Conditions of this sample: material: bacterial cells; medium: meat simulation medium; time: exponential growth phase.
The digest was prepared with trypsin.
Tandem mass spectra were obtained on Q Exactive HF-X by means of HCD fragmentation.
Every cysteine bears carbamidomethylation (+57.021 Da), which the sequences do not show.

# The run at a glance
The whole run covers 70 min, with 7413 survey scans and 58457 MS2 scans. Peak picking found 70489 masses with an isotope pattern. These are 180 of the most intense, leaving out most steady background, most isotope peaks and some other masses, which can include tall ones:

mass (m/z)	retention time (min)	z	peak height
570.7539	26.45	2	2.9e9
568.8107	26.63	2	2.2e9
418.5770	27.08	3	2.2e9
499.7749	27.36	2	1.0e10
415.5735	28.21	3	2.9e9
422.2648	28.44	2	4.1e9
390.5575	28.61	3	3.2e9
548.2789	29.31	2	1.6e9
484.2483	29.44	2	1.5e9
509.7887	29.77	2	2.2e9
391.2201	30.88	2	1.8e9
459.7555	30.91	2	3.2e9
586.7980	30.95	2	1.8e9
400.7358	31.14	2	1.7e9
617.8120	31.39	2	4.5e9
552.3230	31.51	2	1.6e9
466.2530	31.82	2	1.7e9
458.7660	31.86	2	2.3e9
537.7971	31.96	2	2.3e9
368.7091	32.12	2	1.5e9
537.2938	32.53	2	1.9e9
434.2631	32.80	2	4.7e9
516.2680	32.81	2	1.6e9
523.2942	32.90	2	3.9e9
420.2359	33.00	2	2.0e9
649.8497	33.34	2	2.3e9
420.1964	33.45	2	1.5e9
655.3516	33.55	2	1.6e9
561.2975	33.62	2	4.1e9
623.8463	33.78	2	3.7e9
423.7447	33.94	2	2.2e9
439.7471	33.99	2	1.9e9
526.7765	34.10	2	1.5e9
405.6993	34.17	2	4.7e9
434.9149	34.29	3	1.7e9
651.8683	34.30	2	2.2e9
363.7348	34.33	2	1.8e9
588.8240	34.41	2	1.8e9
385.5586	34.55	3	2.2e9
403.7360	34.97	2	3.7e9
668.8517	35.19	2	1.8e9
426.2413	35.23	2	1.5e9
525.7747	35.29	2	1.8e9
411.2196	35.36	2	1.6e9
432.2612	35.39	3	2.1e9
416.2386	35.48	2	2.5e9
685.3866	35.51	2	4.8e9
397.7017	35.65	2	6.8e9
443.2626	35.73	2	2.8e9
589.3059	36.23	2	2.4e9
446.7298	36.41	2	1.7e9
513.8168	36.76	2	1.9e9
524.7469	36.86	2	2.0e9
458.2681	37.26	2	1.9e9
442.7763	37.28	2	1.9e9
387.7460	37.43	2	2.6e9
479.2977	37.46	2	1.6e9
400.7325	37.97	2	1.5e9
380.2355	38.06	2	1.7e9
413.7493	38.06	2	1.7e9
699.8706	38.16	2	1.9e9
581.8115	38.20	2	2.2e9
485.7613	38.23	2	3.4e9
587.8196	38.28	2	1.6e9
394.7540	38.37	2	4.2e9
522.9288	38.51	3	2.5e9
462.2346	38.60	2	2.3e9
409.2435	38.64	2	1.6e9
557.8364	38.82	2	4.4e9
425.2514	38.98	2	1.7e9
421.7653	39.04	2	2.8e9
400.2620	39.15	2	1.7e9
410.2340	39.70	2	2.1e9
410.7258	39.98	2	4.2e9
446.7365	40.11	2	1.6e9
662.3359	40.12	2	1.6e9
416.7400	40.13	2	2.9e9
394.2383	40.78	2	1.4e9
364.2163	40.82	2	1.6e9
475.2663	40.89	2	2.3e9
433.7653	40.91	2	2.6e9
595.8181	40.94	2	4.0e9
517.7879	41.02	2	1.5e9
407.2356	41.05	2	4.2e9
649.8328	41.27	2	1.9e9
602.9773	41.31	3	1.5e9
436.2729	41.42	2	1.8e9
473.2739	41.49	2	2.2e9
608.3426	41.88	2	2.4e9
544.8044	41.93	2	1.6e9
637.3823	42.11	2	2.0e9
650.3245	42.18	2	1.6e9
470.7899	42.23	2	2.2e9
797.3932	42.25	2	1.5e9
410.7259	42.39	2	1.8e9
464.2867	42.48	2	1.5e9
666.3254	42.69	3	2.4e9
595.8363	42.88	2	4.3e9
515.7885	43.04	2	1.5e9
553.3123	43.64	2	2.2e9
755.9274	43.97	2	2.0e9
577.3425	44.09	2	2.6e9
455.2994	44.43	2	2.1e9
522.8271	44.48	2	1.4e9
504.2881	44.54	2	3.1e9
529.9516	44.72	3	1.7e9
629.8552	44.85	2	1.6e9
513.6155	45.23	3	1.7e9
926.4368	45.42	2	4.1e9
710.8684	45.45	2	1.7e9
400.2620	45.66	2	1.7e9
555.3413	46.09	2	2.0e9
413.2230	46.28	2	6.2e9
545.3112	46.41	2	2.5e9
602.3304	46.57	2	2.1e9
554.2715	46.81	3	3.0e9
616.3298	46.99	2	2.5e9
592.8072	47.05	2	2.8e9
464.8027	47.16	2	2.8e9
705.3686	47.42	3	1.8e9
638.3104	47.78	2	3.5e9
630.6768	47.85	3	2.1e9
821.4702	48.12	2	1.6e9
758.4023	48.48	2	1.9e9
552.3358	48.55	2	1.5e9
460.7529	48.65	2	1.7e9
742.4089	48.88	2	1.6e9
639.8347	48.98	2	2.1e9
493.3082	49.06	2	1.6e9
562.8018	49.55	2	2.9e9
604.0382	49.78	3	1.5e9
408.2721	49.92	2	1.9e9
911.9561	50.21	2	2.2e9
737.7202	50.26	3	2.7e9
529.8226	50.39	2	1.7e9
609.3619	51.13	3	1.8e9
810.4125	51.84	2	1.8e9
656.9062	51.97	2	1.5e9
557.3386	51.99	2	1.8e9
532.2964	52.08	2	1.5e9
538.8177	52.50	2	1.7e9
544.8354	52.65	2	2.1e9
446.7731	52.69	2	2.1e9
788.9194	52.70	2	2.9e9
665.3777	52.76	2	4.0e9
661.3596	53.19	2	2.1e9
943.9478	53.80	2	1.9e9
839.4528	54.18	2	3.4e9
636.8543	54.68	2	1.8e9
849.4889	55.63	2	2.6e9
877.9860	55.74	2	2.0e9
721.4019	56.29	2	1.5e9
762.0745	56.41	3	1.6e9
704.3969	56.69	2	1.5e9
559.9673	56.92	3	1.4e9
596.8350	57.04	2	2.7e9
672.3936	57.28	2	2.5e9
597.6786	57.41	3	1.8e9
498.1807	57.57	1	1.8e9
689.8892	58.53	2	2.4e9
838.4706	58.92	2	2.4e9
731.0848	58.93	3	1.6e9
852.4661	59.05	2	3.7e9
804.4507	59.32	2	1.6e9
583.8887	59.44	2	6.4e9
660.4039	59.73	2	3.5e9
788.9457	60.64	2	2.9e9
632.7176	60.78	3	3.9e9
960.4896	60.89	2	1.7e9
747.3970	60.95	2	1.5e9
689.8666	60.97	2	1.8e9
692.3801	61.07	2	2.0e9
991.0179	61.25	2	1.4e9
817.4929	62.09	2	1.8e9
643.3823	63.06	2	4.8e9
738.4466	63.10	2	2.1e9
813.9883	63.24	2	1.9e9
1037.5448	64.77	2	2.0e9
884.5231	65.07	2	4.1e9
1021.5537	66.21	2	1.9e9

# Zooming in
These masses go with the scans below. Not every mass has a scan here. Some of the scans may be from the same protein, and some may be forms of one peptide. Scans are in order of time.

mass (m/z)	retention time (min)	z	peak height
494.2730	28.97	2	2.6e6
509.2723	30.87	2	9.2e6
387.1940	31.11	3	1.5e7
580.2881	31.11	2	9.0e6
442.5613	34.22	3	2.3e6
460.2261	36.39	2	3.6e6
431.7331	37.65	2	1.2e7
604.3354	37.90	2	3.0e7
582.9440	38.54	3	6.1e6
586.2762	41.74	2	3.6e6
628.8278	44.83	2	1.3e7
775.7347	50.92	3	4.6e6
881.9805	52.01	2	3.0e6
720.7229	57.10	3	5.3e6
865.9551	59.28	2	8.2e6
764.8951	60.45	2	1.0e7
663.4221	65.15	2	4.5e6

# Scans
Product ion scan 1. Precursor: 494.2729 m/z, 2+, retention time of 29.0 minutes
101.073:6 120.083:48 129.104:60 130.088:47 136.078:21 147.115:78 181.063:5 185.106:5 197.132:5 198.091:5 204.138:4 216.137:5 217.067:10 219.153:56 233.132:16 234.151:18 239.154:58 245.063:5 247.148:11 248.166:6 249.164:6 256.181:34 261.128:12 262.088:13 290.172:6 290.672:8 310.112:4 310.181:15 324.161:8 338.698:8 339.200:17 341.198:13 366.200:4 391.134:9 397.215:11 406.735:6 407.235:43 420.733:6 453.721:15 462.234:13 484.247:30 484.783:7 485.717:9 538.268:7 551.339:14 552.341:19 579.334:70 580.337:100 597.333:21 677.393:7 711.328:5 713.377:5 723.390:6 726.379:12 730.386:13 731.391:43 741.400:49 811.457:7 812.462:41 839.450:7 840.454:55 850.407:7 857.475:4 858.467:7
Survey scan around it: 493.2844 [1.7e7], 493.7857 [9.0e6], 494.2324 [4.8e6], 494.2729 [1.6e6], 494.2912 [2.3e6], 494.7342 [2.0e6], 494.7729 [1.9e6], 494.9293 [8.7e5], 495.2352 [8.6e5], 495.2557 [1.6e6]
Sequence: FVGTEIHGK
Match probability: 0.99
Source protein: D-3-phosphoglycerate dehydrogenase (BTBSAS_20202, A0A2X0RND6)
Fragment matches:
101.073 6 ?
120.083 48 imm(F)
129.104 60 y1-H2O
130.088 47 y1-NH3
136.078 21 ?
147.115 78 y1
181.063 5 ?
185.106 5 ?
197.132 5 ?
198.091 5 ?
204.138 4 y2
216.137 5 ?
217.067 10 ?
219.153 56 a2
233.132 16 ?
234.151 18 ?
239.154 58 ?
245.063 5 ?
247.148 11 b2
248.166 6 ?
249.164 6 ?
256.181 34 ?
261.128 12 ?
262.088 13 ?
290.172 6 ?
290.672 8 ?
310.112 4 ?
310.181 15 ?
324.161 8 ?
338.698 8 ?
339.200 17 ?
341.198 13 y3
366.200 4 ?
391.134 9 ?
397.215 11 ?
406.735 6 ?
407.235 43 ?
420.733 6 ?
453.721 15 ?
462.234 13 ?
484.247 30 ?
484.783 7 ?
485.717 9 ?
538.268 7 ?
551.339 14 ?
552.341 19 ?
579.334 70 ?
580.337 100 ?
597.333 21 ?
677.393 7 ?
711.328 5 ?
713.377 5 ?
723.390 6 y7-H2O
726.379 12 ?
730.386 13 ?
731.391 43 ?
741.400 49 y7
811.457 7 ?
812.462 41 ?
839.450 7 ?
840.454 55 ?
850.407 7 ?
857.475 4 ?
858.467 7 ?
Probably mixed in: M(ox)NELSYSK (2+, m/z 494.23): 262.09 b2, 391.13 b3, 397.22 y3, 484.25 y4, 597.33 y5, 726.38 y6

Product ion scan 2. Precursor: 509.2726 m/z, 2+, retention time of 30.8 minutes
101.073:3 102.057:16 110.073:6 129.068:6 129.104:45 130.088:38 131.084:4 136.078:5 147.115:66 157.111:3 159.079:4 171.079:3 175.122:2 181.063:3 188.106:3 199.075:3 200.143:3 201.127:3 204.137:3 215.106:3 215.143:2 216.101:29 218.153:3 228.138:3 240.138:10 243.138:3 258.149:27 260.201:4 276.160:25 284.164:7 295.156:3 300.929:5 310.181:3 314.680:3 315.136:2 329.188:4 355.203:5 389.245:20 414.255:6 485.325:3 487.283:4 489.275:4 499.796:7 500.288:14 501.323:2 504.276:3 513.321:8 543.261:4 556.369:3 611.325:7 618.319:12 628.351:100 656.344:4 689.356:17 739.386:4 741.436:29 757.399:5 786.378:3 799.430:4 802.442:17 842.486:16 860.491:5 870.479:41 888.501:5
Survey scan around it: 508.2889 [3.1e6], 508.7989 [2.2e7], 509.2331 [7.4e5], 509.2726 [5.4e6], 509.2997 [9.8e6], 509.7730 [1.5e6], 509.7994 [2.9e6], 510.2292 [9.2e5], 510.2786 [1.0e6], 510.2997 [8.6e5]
Sequence: TNLAENVEK
Match probability: 0.99
Source protein: D-3-phosphoglycerate dehydrogenase (BTBSAS_20202, A0A2X0RND6)
Fragment matches:
101.073 3 ?
102.057 16 imm(E)
110.073 6 ?
129.068 6 ?
129.104 45 y1-H2O
130.088 38 y1-NH3
131.084 4 ?
136.078 5 ?
147.115 66 y1
157.111 3 ?
159.079 4 ?
171.079 3 ?
175.122 2 ?
181.063 3 ?
188.106 3 a2
199.075 3 b2-NH3
200.143 3 ?
201.127 3 ?
204.137 3 ?
215.106 3 ?
215.143 2 ?
216.101 29 b2
218.153 3 ?
228.138 3 ?
240.138 10 ?
243.138 3 ?
258.149 27 y2-H2O
260.201 4 ?
276.160 25 y2
284.164 7 ?
295.156 3 ?
300.929 5 ?
310.181 3 ?
314.680 3 ?
315.136 2 int(AEN)
329.188 4 b3
355.203 5 ?
389.245 20 ?
414.255 6 ?
485.325 3 ?
487.283 4 ?
489.275 4 y4
499.796 7 ?
500.288 14 ?
501.323 2 ?
504.276 3 ?
513.321 8 ?
543.261 4 ?
556.369 3 ?
611.325 7 ?
618.319 12 y5
628.351 100 ?
656.344 4 ?
689.356 17 y6
739.386 4 ?
741.436 29 ?
757.399 5 ?
786.378 3 ?
799.430 4 ?
802.442 17 y7
842.486 16 ?
860.491 5 ?
870.479 41 ?
888.501 5 ?

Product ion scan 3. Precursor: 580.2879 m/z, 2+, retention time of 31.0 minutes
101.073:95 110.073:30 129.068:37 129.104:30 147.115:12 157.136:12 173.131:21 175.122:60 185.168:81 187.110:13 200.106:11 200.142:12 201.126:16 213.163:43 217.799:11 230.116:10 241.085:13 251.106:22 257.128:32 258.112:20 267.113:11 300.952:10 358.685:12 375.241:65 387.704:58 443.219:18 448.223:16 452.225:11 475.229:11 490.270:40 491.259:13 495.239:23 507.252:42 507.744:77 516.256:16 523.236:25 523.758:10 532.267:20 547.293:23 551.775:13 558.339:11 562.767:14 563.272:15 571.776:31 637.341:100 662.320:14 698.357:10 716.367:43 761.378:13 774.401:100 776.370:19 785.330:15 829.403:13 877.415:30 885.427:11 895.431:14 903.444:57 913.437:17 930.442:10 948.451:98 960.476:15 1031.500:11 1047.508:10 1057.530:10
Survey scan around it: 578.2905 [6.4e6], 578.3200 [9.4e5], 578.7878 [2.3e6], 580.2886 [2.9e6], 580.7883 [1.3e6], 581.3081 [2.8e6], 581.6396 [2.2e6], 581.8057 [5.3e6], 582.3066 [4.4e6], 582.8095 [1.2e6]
Sequence: GAQEHFDSIR
Match probability: 0.99
Source protein: DUF2479 domain-containing protein (CNY62_01455, A0A1D2L706)
Fragment matches:
101.073 95 a2
110.073 30 imm(H)
129.068 37 b2
129.104 30 ?
147.115 12 ?
157.136 12 ?
173.131 21 int(SI-CO)
175.122 60 y1
185.168 81 ?
187.110 13 ?
200.106 11 int(AQ)
200.142 12 ?
201.126 16 int(SI)
213.163 43 ?
217.799 11 ?
230.116 10 int(QE-CO)
241.085 13 ?
251.106 22 ?
257.128 32 b3
258.112 20 int(QE)
267.113 11 int(EH)
300.952 10 ?
358.685 12 ?
375.241 65 y3
387.704 58 y6(2+)
443.219 18 y7-H2O(2+)
448.223 16 ?
452.225 11 y7(2+)
475.229 11 ?
490.270 40 y4
491.259 13 ?
495.239 23 a5
507.252 42 y8-H2O(2+)
507.744 77 y8-NH3(2+)
516.256 16 y8(2+)
523.236 25 b5
523.758 10 ?
532.267 20 ?
547.293 23 ?
551.775 13 y9(2+)
558.339 11 ?
562.767 14 ?
563.272 15 ?
571.776 31 parent-NH3(2+)
637.341 100 y5
662.320 14 ?
698.357 10 ?
716.367 43 ?
761.378 13 ?
774.401 100 y6
776.370 19 ?
785.330 15 b7
829.403 13 ?
877.415 30 ?
885.427 11 y7-H2O
895.431 14 ?
903.444 57 y7
913.437 17 ?
930.442 10 ?
948.451 98 ?
960.476 15 ?
1031.500 11 y8
1047.508 10 ?
1057.530 10 ?
Probably mixed in: IVATNDGSLDR (2+, m/z 580.81): 213.16 b2, 547.29 y5, 662.32 y6, 877.42 y8, 948.45 y9

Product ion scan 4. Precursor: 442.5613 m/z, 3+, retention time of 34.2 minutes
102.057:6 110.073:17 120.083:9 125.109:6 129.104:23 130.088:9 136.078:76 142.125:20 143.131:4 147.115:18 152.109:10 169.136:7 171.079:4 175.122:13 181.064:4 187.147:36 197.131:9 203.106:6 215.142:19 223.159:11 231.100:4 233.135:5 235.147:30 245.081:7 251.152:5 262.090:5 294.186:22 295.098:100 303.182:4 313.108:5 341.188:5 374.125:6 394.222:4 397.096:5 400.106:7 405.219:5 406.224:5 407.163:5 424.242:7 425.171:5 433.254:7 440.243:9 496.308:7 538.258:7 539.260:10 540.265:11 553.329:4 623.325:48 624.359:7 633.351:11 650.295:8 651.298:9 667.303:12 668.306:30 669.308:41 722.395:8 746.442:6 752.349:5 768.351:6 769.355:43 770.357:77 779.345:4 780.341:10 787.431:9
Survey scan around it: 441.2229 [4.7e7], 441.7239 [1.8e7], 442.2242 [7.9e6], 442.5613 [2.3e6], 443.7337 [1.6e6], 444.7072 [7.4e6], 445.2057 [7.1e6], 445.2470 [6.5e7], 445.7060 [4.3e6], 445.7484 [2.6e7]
Sequence: YNM(ox)IYAIHQR with an M+1 precursor
Match probability: 0.85
Source protein: DUF2479 domain-containing protein (CNY62_01455, A0A1D2L706)
Fragment matches:
102.057 6 ?
110.073 17 imm(H)
120.083 9 ?
125.109 6 ?
129.104 23 ?
130.088 9 ?
136.078 76 imm(Y)
142.125 20 ?
143.131 4 ?
147.115 18 ?
152.109 10 ?
169.136 7 ?
171.079 4 ?
175.122 13 y1
181.064 4 ?
187.147 36 ?
197.131 9 ?
203.106 6 ?
215.142 19 ?
223.159 11 ?
231.100 4 ?
233.135 5 ?
235.147 30 ?
245.081 7 ?
251.152 5 ?
262.090 5 ?
294.186 22 ?
295.098 100 ?
303.182 4 y2
313.108 5 ?
341.188 5 ?
374.125 6 ?
394.222 4 y6(2+)
397.096 5 ?
400.106 7 ?
405.219 5 ?
406.224 5 ?
407.163 5 ?
424.242 7 ?
425.171 5 ?
433.254 7 ?
440.243 9 y3
496.308 7 ?
538.258 7 ?
539.260 10 ?
540.265 11 ?
553.329 4 y4
623.325 48 ?
624.359 7 ?
633.351 11 ?
650.295 8 ?
651.298 9 ?
667.303 12 ?
668.306 30 ?
669.308 41 ?
722.395 8 ?
746.442 6 ?
752.349 5 ?
768.351 6 ?
769.355 43 ?
770.357 77 ?
779.345 4 ?
780.341 10 ?
787.431 9 y6

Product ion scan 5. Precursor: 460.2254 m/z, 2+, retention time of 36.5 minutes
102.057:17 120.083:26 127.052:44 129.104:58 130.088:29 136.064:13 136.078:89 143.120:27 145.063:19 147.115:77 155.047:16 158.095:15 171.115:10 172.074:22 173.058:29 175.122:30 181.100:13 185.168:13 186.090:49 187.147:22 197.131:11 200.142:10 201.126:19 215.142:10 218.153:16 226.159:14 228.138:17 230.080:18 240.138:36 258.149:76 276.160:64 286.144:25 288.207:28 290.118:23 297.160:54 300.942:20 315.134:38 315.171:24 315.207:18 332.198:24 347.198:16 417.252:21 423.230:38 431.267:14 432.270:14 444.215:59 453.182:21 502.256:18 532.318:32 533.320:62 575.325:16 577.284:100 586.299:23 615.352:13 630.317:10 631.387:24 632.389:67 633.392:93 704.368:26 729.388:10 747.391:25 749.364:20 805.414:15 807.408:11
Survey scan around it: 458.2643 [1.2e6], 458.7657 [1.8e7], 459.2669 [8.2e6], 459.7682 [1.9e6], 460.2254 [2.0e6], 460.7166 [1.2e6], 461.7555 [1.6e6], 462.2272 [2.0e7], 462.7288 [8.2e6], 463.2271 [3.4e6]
Sequence: GDGLCELR
Match probability: 0.99
Source protein: DUF2479 domain-containing protein (CNY62_01455, A0A1D2L706)
Fragment matches:
102.057 17 imm(E)
120.083 26 ?
127.052 44 ?
129.104 58 ?
130.088 29 ?
136.064 13 ?
136.078 89 ?
143.120 27 ?
145.063 19 a2
147.115 77 ?
155.047 16 b2-H2O
158.095 15 y1-NH3
171.115 10 ?
172.074 22 ?
173.058 29 b2
175.122 30 y1
181.100 13 ?
185.168 13 ?
186.090 49 ?
187.147 22 ?
197.131 11 ?
200.142 10 ?
201.126 19 ?
215.142 10 ?
218.153 16 ?
226.159 14 ?
228.138 17 ?
230.080 18 b3
240.138 36 ?
258.149 76 ?
276.160 64 ?
286.144 25 ?
288.207 28 y2
290.118 23 ?
297.160 54 ?
300.942 20 ?
315.134 38 ?
315.171 24 ?
315.207 18 ?
332.198 24 ?
347.198 16 ?
417.252 21 y3
423.230 38 ?
431.267 14 ?
432.270 14 ?
444.215 59 ?
453.182 21 ?
502.256 18 ?
532.318 32 ?
533.320 62 ?
575.325 16 ?
577.284 100 y4
586.299 23 ?
615.352 13 ?
630.317 10 ?
631.387 24 ?
632.389 67 ?
633.392 93 ?
704.368 26 ?
729.388 10 y6-H2O
747.391 25 y6
749.364 20 ?
805.414 15 ?
807.408 11 ?

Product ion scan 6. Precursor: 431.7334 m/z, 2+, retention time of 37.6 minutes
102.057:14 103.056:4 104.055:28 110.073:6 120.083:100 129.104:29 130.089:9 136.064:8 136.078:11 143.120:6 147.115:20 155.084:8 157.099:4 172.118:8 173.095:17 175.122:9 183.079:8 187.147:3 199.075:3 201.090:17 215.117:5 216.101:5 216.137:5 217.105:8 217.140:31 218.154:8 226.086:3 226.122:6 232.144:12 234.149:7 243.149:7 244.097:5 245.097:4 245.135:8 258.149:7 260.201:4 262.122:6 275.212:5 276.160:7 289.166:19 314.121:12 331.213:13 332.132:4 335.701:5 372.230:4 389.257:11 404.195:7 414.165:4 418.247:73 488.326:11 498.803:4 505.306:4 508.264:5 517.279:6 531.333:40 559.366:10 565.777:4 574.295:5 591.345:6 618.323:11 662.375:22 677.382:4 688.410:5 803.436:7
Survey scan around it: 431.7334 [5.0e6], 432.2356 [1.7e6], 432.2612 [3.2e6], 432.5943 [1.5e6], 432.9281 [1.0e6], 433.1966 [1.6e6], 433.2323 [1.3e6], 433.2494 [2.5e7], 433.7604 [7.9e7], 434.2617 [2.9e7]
Sequence: EAMLSVGR
Match probability: 0.99
Source protein: DUF2479 domain-containing protein (CNY62_01455, A0A1D2L706)
Fragment matches:
102.057 14 a1
103.056 4 ?
104.055 28 imm(M)
110.073 6 ?
120.083 100 ?
129.104 29 ?
130.089 9 ?
136.064 8 ?
136.078 11 ?
143.120 6 ?
147.115 20 ?
155.084 8 ?
157.099 4 ?
172.118 8 ?
173.095 17 a2
175.122 9 y1
183.079 8 b2-H2O
187.147 3 ?
199.075 3 ?
201.090 17 b2
215.117 5 y2-NH3
216.101 5 ?
216.137 5 ?
217.105 8 ?
217.140 31 ?
218.154 8 ?
226.086 3 ?
226.122 6 ?
232.144 12 y2
234.149 7 ?
243.149 7 ?
244.097 5 ?
245.097 4 ?
245.135 8 ?
258.149 7 ?
260.201 4 ?
262.122 6 ?
275.212 5 ?
276.160 7 ?
289.166 19 ?
314.121 12 b3-H2O
331.213 13 y3
332.132 4 b3
335.701 5 ?
372.230 4 ?
389.257 11 ?
404.195 7 ?
414.165 4 ?
418.247 73 y4
488.326 11 ?
498.803 4 ?
505.306 4 ?
508.264 5 ?
517.279 6 ?
531.333 40 y5
559.366 10 ?
565.777 4 ?
574.295 5 ?
591.345 6 ?
618.323 11 ?
662.375 22 y6
677.382 4 ?
688.410 5 ?
803.436 7 ?

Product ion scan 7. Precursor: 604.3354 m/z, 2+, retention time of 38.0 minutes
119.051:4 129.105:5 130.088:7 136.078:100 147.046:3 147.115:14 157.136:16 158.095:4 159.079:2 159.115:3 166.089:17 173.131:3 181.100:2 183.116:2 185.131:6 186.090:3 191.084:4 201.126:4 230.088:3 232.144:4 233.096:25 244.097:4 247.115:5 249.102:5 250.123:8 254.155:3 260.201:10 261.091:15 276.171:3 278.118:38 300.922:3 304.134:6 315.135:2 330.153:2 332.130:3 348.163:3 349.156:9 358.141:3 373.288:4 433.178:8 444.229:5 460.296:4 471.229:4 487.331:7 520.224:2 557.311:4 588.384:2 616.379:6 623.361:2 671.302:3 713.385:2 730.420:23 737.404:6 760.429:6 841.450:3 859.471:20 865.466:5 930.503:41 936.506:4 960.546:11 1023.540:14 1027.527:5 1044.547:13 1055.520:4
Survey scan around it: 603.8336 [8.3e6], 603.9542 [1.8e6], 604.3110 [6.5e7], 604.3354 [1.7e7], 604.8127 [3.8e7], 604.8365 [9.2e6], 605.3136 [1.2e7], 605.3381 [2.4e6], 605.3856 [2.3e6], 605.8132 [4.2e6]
Sequence: AISAQNYAITR
Match probability: 0.99
Source protein: DUF2479 domain-containing protein (CNY62_01455, A0A1D2L706)
Fragment matches:
119.051 4 ?
129.105 5 ?
130.088 7 ?
136.078 100 imm(Y)
147.046 3 ?
147.115 14 ?
157.136 16 a2
158.095 4 y1-NH3
159.079 2 ?
159.115 3 ?
166.089 17 ?
173.131 3 ?
181.100 2 ?
183.116 2 ?
185.131 6 b2
186.090 3 ?
191.084 4 ?
201.126 4 ?
230.088 3 ?
232.144 4 ?
233.096 25 ?
244.097 4 ?
247.115 5 ?
249.102 5 ?
250.123 8 ?
254.155 3 b3-H2O
260.201 10 ?
261.091 15 ?
276.171 3 y2
278.118 38 ?
300.922 3 ?
304.134 6 ?
315.135 2 ?
330.153 2 ?
332.130 3 ?
348.163 3 ?
349.156 9 int(NYA)
358.141 3 ?
373.288 4 ?
433.178 8 ?
444.229 5 ?
460.296 4 y4
471.229 4 ?
487.331 7 ?
520.224 2 ?
557.311 4 ?
588.384 2 ?
616.379 6 ?
623.361 2 y5
671.302 3 ?
713.385 2 ?
730.420 23 ?
737.404 6 y6
760.429 6 ?
841.450 3 ?
859.471 20 ?
865.466 5 y7
930.503 41 ?
936.506 4 y8
960.546 11 ?
1023.540 14 y9
1027.527 5 ?
1044.547 13 ?
1055.520 4 ?
Probably mixed in: VM(ox)TVGDTQLVK (2+, m/z 603.83): 147.12 y1, 247.12 b2, 348.16 b3, 487.33 y4, 588.38 y5, 760.43 y7, 960.55 y9

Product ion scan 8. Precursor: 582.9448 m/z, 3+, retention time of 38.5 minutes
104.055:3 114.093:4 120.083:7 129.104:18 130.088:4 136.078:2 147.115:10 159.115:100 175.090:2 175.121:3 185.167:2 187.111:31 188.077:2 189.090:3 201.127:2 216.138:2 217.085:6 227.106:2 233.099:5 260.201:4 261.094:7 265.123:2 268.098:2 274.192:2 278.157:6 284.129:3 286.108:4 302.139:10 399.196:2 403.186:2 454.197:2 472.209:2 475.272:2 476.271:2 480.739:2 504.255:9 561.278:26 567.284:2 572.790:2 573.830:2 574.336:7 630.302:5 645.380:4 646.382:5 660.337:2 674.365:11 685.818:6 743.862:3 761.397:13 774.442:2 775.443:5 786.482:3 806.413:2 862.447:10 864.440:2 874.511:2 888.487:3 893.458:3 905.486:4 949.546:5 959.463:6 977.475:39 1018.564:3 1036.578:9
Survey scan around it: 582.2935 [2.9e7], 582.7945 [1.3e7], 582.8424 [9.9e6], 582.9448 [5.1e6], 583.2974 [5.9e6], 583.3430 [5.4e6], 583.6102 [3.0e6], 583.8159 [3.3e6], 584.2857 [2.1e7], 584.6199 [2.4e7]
Sequence: MEVQN(deam)GGHGTNFGIER
Match probability: 0.30
Source protein: DUF2479 domain-containing protein (CNY62_01455, A0A1D2L706), if the peptide is right
Fragment matches:
104.055 3 imm(M)
114.093 4 ?
120.083 7 imm(F)
129.104 18 ?
130.088 4 ?
136.078 2 ?
147.115 10 ?
159.115 100 ?
175.090 2 ?
175.121 3 y1
185.167 2 ?
187.111 31 ?
188.077 2 ?
189.090 3 ?
201.127 2 ?
216.138 2 ?
217.085 6 ?
227.106 2 ?
233.099 5 a2
260.201 4 ?
261.094 7 b2
265.123 2 ?
268.098 2 ?
274.192 2 ?
278.157 6 ?
284.129 3 ?
286.108 4 ?
302.139 10 ?
399.196 2 ?
403.186 2 ?
454.197 2 ?
472.209 2 ?
475.272 2 ?
476.271 2 ?
480.739 2 ?
504.255 9 ?
561.278 26 ?
567.284 2 ?
572.790 2 y11(2+)
573.830 2 ?
574.336 7 ?
630.302 5 y12(2+)
645.380 4 ?
646.382 5 ?
660.337 2 ?
674.365 11 ?
685.818 6 y13-NH3(2+)
743.862 3 y14(2+)
761.397 13 ?
774.442 2 ?
775.443 5 ?
786.482 3 ?
806.413 2 ?
862.447 10 ?
864.440 2 ?
874.511 2 ?
888.487 3 ?
893.458 3 y8
905.486 4 ?
949.546 5 ?
959.463 6 ?
977.475 39 ?
1018.564 3 ?
1036.578 9 ?

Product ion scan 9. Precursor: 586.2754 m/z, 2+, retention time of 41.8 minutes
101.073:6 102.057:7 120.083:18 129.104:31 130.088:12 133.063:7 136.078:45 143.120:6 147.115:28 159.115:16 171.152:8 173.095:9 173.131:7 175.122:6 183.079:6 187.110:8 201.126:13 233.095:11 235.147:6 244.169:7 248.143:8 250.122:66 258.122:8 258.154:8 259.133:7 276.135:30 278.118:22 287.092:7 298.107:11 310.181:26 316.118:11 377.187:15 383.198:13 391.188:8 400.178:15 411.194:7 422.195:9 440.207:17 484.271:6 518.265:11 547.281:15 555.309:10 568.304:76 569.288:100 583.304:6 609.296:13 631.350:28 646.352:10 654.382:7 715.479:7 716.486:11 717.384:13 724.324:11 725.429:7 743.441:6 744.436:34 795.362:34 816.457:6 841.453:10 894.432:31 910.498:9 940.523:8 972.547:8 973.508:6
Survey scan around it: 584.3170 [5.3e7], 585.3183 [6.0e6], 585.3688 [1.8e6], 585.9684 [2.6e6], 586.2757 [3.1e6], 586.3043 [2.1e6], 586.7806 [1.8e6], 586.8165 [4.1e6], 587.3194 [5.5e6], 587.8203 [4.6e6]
Sequence: NYVADFADEK
Match probability: 0.99
Source protein: D-3-phosphoglycerate dehydrogenase (BTBSAS_20202, A0A2X0RND6)
Fragment matches:
101.073 6 ?
102.057 7 imm(E)
120.083 18 imm(F)
129.104 31 y1-H2O
130.088 12 y1-NH3
133.063 7 ?
136.078 45 imm(Y)
143.120 6 ?
147.115 28 y1
159.115 16 ?
171.152 8 ?
173.095 9 ?
173.131 7 ?
175.122 6 ?
183.079 6 ?
187.110 8 ?
201.126 13 ?
233.095 11 ?
235.147 6 ?
244.169 7 ?
248.143 8 ?
250.122 66 a2
258.122 8 ?
258.154 8 ?
259.133 7 y2-NH3
276.135 30 ?
278.118 22 b2
287.092 7 ?
298.107 11 ?
310.181 26 ?
316.118 11 ?
377.187 15 b3
383.198 13 ?
391.188 8 y3
400.178 15 ?
411.194 7 ?
422.195 9 ?
440.207 17 ?
484.271 6 ?
518.265 11 ?
547.281 15 ?
555.309 10 ?
568.304 76 ?
569.288 100 ?
583.304 6 ?
609.296 13 y5
631.350 28 ?
646.352 10 ?
654.382 7 ?
715.479 7 ?
716.486 11 ?
717.384 13 ?
724.324 11 y6
725.429 7 ?
743.441 6 ?
744.436 34 ?
795.362 34 y7
816.457 6 ?
841.453 10 ?
894.432 31 y8
910.498 9 ?
940.523 8 ?
972.547 8 ?
973.508 6 ?
Probably mixed in: EADIIINAGEK (2+, m/z 586.82): 316.12 b3, 518.27 y5, 631.35 y6, 744.44 y7, 972.55 y9

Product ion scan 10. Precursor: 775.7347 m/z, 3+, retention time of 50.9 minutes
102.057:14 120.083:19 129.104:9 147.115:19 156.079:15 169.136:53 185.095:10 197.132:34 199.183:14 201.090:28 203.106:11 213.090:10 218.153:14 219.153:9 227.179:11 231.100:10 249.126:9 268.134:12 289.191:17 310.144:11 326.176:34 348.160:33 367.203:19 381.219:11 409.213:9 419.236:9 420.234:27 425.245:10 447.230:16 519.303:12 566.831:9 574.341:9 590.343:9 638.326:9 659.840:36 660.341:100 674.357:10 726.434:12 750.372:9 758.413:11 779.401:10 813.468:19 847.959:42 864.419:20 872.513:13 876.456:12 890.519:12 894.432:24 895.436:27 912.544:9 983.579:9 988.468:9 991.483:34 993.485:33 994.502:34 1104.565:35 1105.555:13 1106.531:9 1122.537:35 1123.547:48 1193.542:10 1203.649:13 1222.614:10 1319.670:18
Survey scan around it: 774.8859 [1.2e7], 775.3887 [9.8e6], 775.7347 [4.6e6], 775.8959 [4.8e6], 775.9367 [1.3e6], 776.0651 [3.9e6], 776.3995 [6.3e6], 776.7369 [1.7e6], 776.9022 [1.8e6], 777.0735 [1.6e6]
Sequence: ILPHLGASTIEAEENCAVMAAK
Match probability: 0.99
Source protein: D-3-phosphoglycerate dehydrogenase (BTBSAS_20202, A0A2X0RND6)
Fragment matches:
102.057 14 imm(E)
120.083 19 ?
129.104 9 y1-H2O
147.115 19 y1
156.079 15 ?
169.136 53 ?
185.095 10 ?
197.132 34 ?
199.183 14 a2
201.090 28 ?
203.106 11 ?
213.090 10 ?
218.153 14 y2
219.153 9 ?
227.179 11 b2
231.100 10 ?
249.126 9 ?
268.134 12 ?
289.191 17 y3
310.144 11 ?
326.176 34 ?
348.160 33 ?
367.203 19 ?
381.219 11 ?
409.213 9 ?
419.236 9 ?
420.234 27 y4
425.245 10 ?
447.230 16 ?
519.303 12 y5
566.831 9 b11(2+)
574.341 9 ?
590.343 9 y6
638.326 9 ?
659.840 36 ?
660.341 100 ?
674.357 10 ?
726.434 12 ?
750.372 9 y7
758.413 11 ?
779.401 10 ?
813.468 19 ?
847.959 42 ?
864.419 20 y8
872.513 13 b9-H2O
876.456 12 ?
890.519 12 b9
894.432 24 ?
895.436 27 b17-NH3(2+)
912.544 9 ?
983.579 9 ?
988.468 9 ?
991.483 34 ?
993.485 33 ?
994.502 34 ?
1104.565 35 ?
1105.555 13 ?
1106.531 9 ?
1122.537 35 ?
1123.547 48 ?
1193.542 10 y11
1203.649 13 ?
1222.614 10 ?
1319.670 18 ?
Probably mixed in: AEFVIDTTGEALER (2+, m/z 775.90): 201.09 b2, 348.16 b3, 447.23 b4, 674.36 y6, 876.46 y8, 991.48 y9, 1104.57 y10

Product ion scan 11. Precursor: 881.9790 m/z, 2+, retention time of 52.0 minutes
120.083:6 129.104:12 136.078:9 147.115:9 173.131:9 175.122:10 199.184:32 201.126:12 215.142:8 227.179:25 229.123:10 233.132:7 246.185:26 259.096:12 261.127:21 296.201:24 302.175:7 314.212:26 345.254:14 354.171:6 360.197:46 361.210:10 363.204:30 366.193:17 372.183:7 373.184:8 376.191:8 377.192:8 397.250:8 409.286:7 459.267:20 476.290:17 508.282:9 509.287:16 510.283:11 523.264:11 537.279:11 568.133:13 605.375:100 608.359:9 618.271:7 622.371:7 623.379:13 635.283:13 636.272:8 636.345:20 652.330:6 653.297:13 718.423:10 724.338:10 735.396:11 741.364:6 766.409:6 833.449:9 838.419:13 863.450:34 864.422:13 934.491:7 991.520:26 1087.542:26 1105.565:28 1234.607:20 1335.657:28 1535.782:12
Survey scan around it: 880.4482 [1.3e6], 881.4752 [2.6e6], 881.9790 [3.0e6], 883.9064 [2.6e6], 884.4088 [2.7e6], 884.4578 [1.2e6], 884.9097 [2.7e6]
Sequence: ILSLTENGTDEIISTR with an M+1 precursor
Match probability: 0.99
Source protein: Global transcriptional regulator Spx (spxA, A0A1D2L8A5)
Fragment matches:
120.083 6 ?
129.104 12 ?
136.078 9 ?
147.115 9 ?
173.131 9 ?
175.122 10 y1
199.184 32 a2
201.126 12 ?
215.142 8 ?
227.179 25 b2
229.123 10 ?
233.132 7 ?
246.185 26 ?
259.096 12 ?
261.127 21 ?
296.201 24 b3-H2O
302.175 7 int(SLT)
314.212 26 b3
345.254 14 ?
354.171 6 ?
360.197 46 ?
361.210 10 ?
363.204 30 y3
366.193 17 ?
372.183 7 ?
373.184 8 ?
376.191 8 ?
377.192 8 ?
397.250 8 ?
409.286 7 b4-H2O
459.267 20 y4-NH3
476.290 17 y4
508.282 9 ?
509.287 16 ?
510.283 11 ?
523.264 11 ?
537.279 11 ?
568.133 13 ?
605.375 100 ?
608.359 9 ?
618.271 7 ?
622.371 7 ?
623.379 13 ?
635.283 13 ?
636.272 8 ?
636.345 20 ?
652.330 6 ?
653.297 13 ?
718.423 10 y6
724.338 10 ?
735.396 11 ?
741.364 6 ?
766.409 6 ?
833.449 9 y7
838.419 13 ?
863.450 34 ?
864.422 13 ?
934.491 7 y8
991.520 26 y9
1087.542 26 ?
1105.565 28 y10
1234.607 20 y11
1335.657 28 y12
1535.782 12 y14

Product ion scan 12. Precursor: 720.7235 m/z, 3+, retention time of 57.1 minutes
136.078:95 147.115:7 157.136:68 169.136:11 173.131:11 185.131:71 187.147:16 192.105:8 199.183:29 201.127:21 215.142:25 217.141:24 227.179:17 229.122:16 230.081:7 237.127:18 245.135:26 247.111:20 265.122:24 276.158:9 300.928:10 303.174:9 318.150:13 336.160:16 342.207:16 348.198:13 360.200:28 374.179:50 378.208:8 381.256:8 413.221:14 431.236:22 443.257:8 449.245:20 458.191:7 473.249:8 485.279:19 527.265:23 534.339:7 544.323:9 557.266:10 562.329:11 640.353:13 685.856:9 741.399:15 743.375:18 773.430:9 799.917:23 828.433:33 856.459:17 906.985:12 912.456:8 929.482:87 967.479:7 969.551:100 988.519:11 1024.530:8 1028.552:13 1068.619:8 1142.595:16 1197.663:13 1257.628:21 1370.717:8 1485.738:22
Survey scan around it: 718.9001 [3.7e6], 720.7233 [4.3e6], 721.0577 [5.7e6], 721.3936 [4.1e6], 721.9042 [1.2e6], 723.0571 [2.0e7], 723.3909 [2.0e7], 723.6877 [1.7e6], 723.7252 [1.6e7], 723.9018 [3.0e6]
Sequence: IAYTLIDLDNVTSTINHEK
Match probability: 0.99
Source protein: D-3-phosphoglycerate dehydrogenase (BTBSAS_20202, A0A2X0RND6)
Fragment matches:
136.078 95 imm(Y)
147.115 7 y1
157.136 68 a2
169.136 11 ?
173.131 11 int(VT-CO)
185.131 71 b2
187.147 16 int(TL-CO)
192.105 8 ?
199.183 29 int(LI-CO)
201.127 21 int(VT)
215.142 25 int(TL)
217.141 24 ?
227.179 17 int(LI)
229.122 16 int(ID)
230.081 7 int(DN)
237.127 18 int(YT-CO)
245.135 26 ?
247.111 20 int(YT-H2O)
265.122 24 int(YT)
276.158 9 y2
300.928 10 ?
303.174 9 ?
318.150 13 int(AYT-H2O)
336.160 16 int(AYT)
342.207 16 int(LID)
348.198 13 b3
360.200 28 int(YTL-H2O)
374.179 50 ?
378.208 8 int(YTL)
381.256 8 ?
413.221 14 y3
431.236 22 b4-H2O
443.257 8 int(TLID)
449.245 20 b4
458.191 7 int(DLDN)
473.249 8 ?
485.279 19 ?
527.265 23 y4
534.339 7 a5
544.323 9 b5-H2O
557.266 10 ?
562.329 11 b5
640.353 13 y5
685.856 9 y12(2+)
741.399 15 y6
743.375 18 y13(2+)
773.430 9 ?
799.917 23 y14(2+)
828.433 33 y7
856.459 17 y15(2+)
906.985 12 y16(2+)
912.456 8 y8-NH3
929.482 87 y8
967.479 7 ?
969.551 100 ?
988.519 11 y17(2+)
1024.530 8 ?
1028.552 13 y9
1068.619 8 ?
1142.595 16 y10
1197.663 13 ?
1257.628 21 y11
1370.717 8 y12
1485.738 22 y13

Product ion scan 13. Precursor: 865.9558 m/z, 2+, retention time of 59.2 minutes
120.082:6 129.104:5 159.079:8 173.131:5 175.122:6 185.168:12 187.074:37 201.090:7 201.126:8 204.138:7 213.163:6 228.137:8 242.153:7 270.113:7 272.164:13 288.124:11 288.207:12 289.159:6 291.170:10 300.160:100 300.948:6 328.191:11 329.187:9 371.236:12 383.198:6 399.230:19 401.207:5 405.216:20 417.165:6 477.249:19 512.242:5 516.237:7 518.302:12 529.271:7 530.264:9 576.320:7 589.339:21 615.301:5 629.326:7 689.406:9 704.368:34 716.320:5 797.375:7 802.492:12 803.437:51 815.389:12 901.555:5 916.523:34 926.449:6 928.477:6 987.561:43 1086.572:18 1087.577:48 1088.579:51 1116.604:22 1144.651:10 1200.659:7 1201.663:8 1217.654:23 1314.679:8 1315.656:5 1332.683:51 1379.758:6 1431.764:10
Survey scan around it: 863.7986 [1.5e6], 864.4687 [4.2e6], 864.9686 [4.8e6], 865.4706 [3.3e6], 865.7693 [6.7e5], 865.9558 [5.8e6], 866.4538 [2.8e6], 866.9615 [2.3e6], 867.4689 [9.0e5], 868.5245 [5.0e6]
Sequence: GELVDTEAIVDALNSGK
Match probability: 0.99
Source protein: D-3-phosphoglycerate dehydrogenase (BTBSAS_20202, A0A2X0RND6)
Fragment matches:
120.082 6 ?
129.104 5 y1-H2O
159.079 8 a2
173.131 5 ?
175.122 6 ?
185.168 12 int(LV-CO)
187.074 37 b2
201.090 7 ?
201.126 8 ?
204.138 7 y2
213.163 6 int(LV)
228.137 8 int(LN)
242.153 7 ?
270.113 7 ?
272.164 13 a3
288.124 11 ?
288.207 12 ?
289.159 6 ?
291.170 10 y3
300.160 100 b3
300.948 6 ?
328.191 11 int(LVD)
329.187 9 ?
371.236 12 a4
383.198 6 ?
399.230 19 b4
401.207 5 ?
405.216 20 y4
417.165 6 int(DTEA)
477.249 19 ?
512.242 5 ?
516.237 7 ?
518.302 12 y5
529.271 7 ?
530.264 9 ?
576.320 7 ?
589.339 21 y6
615.301 5 ?
629.326 7 ?
689.406 9 ?
704.368 34 y7
716.320 5 ?
797.375 7 b8-H2O
802.492 12 ?
803.437 51 y8
815.389 12 b8
901.555 5 ?
916.523 34 y9
926.449 6 ?
928.477 6 b9
987.561 43 y10
1086.572 18 ?
1087.577 48 ?
1088.579 51 ?
1116.604 22 y11
1144.651 10 ?
1200.659 7 ?
1201.663 8 ?
1217.654 23 y12
1314.679 8 y13-H2O
1315.656 5 y13-NH3
1332.683 51 y13
1379.758 6 ?
1431.764 10 y14
Probably mixed in: AESLQIPIWSEADLR (2+, m/z 864.46): 175.12 y1, 201.09 b2, 288.12 b3, 288.21 y2, 401.21 b4, 529.27 b5, 1086.57 y9

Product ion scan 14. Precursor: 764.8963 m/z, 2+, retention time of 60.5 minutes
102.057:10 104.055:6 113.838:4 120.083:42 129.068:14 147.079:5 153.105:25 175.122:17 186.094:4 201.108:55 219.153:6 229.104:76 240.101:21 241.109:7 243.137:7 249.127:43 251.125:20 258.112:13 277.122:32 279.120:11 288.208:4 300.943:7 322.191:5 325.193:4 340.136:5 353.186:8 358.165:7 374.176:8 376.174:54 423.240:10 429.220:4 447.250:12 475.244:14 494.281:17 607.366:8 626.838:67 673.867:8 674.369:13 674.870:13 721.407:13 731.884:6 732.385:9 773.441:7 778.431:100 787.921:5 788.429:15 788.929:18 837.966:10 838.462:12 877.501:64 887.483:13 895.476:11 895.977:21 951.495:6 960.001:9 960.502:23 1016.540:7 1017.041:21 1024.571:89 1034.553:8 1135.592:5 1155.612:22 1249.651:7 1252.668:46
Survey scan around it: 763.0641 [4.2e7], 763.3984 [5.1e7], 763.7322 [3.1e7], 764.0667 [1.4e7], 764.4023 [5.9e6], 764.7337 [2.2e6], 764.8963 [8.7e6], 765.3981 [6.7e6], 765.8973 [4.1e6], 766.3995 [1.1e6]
Sequence: FEPMFVGNLATFR
Match probability: 0.99
Source protein: DUF2479 domain-containing protein (CNY62_01455, A0A1D2L706)
Fragment matches:
102.057 10 imm(E)
104.055 6 imm(M)
113.838 4 ?
120.083 42 imm(F)
129.068 14 ?
147.079 5 ?
153.105 25 ?
175.122 17 y1
186.094 4 ?
201.108 55 int(PM-CO)
219.153 6 ?
229.104 76 int(PM)
240.101 21 ?
241.109 7 ?
243.137 7 ?
249.127 43 a2
251.125 20 int(MF-CO)
258.112 13 ?
277.122 32 b2
279.120 11 int(MF)
288.208 4 ?
300.943 7 ?
322.191 5 y2
325.193 4 ?
340.136 5 ?
353.186 8 ?
358.165 7 ?
374.176 8 b3
376.174 54 int(PMF)
423.240 10 y3
429.220 4 ?
447.250 12 ?
475.244 14 int(PMFV)
494.281 17 y4
607.366 8 y5
626.838 67 y11(2+)
673.867 8 ?
674.369 13 ?
674.870 13 ?
721.407 13 y6
731.884 6 ?
732.385 9 ?
773.441 7 ?
778.431 100 y7
787.921 5 ?
788.429 15 ?
788.929 18 ?
837.966 10 ?
838.462 12 ?
877.501 64 y8
887.483 13 ?
895.476 11 ?
895.977 21 ?
951.495 6 ?
960.001 9 ?
960.502 23 ?
1016.540 7 ?
1017.041 21 ?
1024.571 89 y9
1034.553 8 ?
1135.592 5 ?
1155.612 22 y10
1249.651 7 ?
1252.668 46 y11

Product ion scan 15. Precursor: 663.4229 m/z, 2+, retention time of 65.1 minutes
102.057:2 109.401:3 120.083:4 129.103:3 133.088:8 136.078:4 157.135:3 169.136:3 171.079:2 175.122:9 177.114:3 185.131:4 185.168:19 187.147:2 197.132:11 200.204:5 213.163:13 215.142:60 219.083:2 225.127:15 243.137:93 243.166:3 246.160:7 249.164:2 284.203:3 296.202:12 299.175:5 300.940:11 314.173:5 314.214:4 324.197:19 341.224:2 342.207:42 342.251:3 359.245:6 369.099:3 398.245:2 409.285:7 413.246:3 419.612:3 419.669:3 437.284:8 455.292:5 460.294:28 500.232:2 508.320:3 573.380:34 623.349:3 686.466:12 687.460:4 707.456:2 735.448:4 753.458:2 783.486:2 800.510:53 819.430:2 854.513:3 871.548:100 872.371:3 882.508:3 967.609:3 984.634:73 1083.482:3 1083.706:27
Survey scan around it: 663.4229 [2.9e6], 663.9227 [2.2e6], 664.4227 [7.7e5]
Sequence: ELVIANLLTIAR
Match probability: 0.99
Source protein: D-3-phosphoglycerate dehydrogenase (BTBSAS_20202, A0A2X0RND6)
Fragment matches:
102.057 2 a1
109.401 3 ?
120.083 4 ?
129.103 3 ?
133.088 8 ?
136.078 4 ?
157.135 3 int(IA-CO)
169.136 3 ?
171.079 2 ?
175.122 9 y1
177.114 3 ?
185.131 4 int(IA)
185.168 19 int(LV-CO)
187.147 2 ?
197.132 11 ?
200.204 5 ?
213.163 13 int(LV)
215.142 60 a2
219.083 2 ?
225.127 15 b2-H2O
243.137 93 b2
243.166 3 ?
246.160 7 y2
249.164 2 ?
284.203 3 int(VIA)
296.202 12 ?
299.175 5 int(IAN)
300.940 11 ?
314.173 5 ?
314.214 4 a3
324.197 19 b3-H2O
341.224 2 int(NLL)
342.207 42 b3
342.251 3 ?
359.245 6 y3
369.099 3 ?
398.245 2 int(VIAN)
409.285 7 ?
413.246 3 ?
419.612 3 ?
419.669 3 ?
437.284 8 b4-H2O
455.292 5 b4
460.294 28 y4
500.232 2 ?
508.320 3 b5-H2O
573.380 34 y5
623.349 3 b6-NH3
686.466 12 y6
687.460 4 ?
707.456 2 ?
735.448 4 b7-H2O
753.458 2 b7
783.486 2 y7-NH3
800.510 53 y7
819.430 2 ?
854.513 3 y8-NH3
871.548 100 y8
872.371 3 ?
882.508 3 ?
967.609 3 y9-NH3
984.634 73 y9
1083.482 3 ?
1083.706 27 y10

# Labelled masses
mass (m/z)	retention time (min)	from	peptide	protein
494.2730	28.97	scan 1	FVGTEIHGK	D-3-phosphoglycerate dehydrogenase (A0A2X0RND6)
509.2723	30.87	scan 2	TNLAENVEK	D-3-phosphoglycerate dehydrogenase (A0A2X0RND6)
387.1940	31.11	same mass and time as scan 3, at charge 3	GAQEHFDSIR	DUF2479 domain-containing protein (A0A1D2L706)
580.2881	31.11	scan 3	GAQEHFDSIR	DUF2479 domain-containing protein (A0A1D2L706)
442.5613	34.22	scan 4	YNM(ox)IYAIHQR with an M+1 precursor	DUF2479 domain-containing protein (A0A1D2L706)
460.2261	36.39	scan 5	GDGLCELR	DUF2479 domain-containing protein (A0A1D2L706)
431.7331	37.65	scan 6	EAMLSVGR	DUF2479 domain-containing protein (A0A1D2L706)
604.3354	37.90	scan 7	AISAQNYAITR	DUF2479 domain-containing protein (A0A1D2L706)
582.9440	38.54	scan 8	MEVQN(deam)GGHGTNFGIER (only a guess)	DUF2479 domain-containing protein (A0A1D2L706), if the peptide is right
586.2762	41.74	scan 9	NYVADFADEK	D-3-phosphoglycerate dehydrogenase (A0A2X0RND6)
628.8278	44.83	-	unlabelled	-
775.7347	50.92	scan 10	ILPHLGASTIEAEENCAVMAAK	D-3-phosphoglycerate dehydrogenase (A0A2X0RND6)
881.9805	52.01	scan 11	ILSLTENGTDEIISTR with an M+1 precursor	spxA
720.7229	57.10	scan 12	IAYTLIDLDNVTSTINHEK	D-3-phosphoglycerate dehydrogenase (A0A2X0RND6)
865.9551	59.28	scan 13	GELVDTEAIVDALNSGK	D-3-phosphoglycerate dehydrogenase (A0A2X0RND6)
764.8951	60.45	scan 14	FEPMFVGNLATFR	DUF2479 domain-containing protein (A0A1D2L706)
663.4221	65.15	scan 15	ELVIANLLTIAR	D-3-phosphoglycerate dehydrogenase (A0A2X0RND6)

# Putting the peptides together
- Scans 1, 2, 9, 10, 12, 13 and 15: 7 peptides of D-3-phosphoglycerate dehydrogenase (BTBSAS_20202, A0A2X0RND6). These scans cover residues 91-102, 117-125, 130-138, 232-248, 251-260, 269-290 and 356-374 of its 395 residues.
- Scans 3, 4, 5, 6, 7 and 14: 6 peptides of DUF2479 domain-containing protein (CNY62_01455, A0A1D2L706). These scans cover residues 83-90, 217-229, 355-362 and 476-506 of its 797 residues. Scan 8 may belong here too.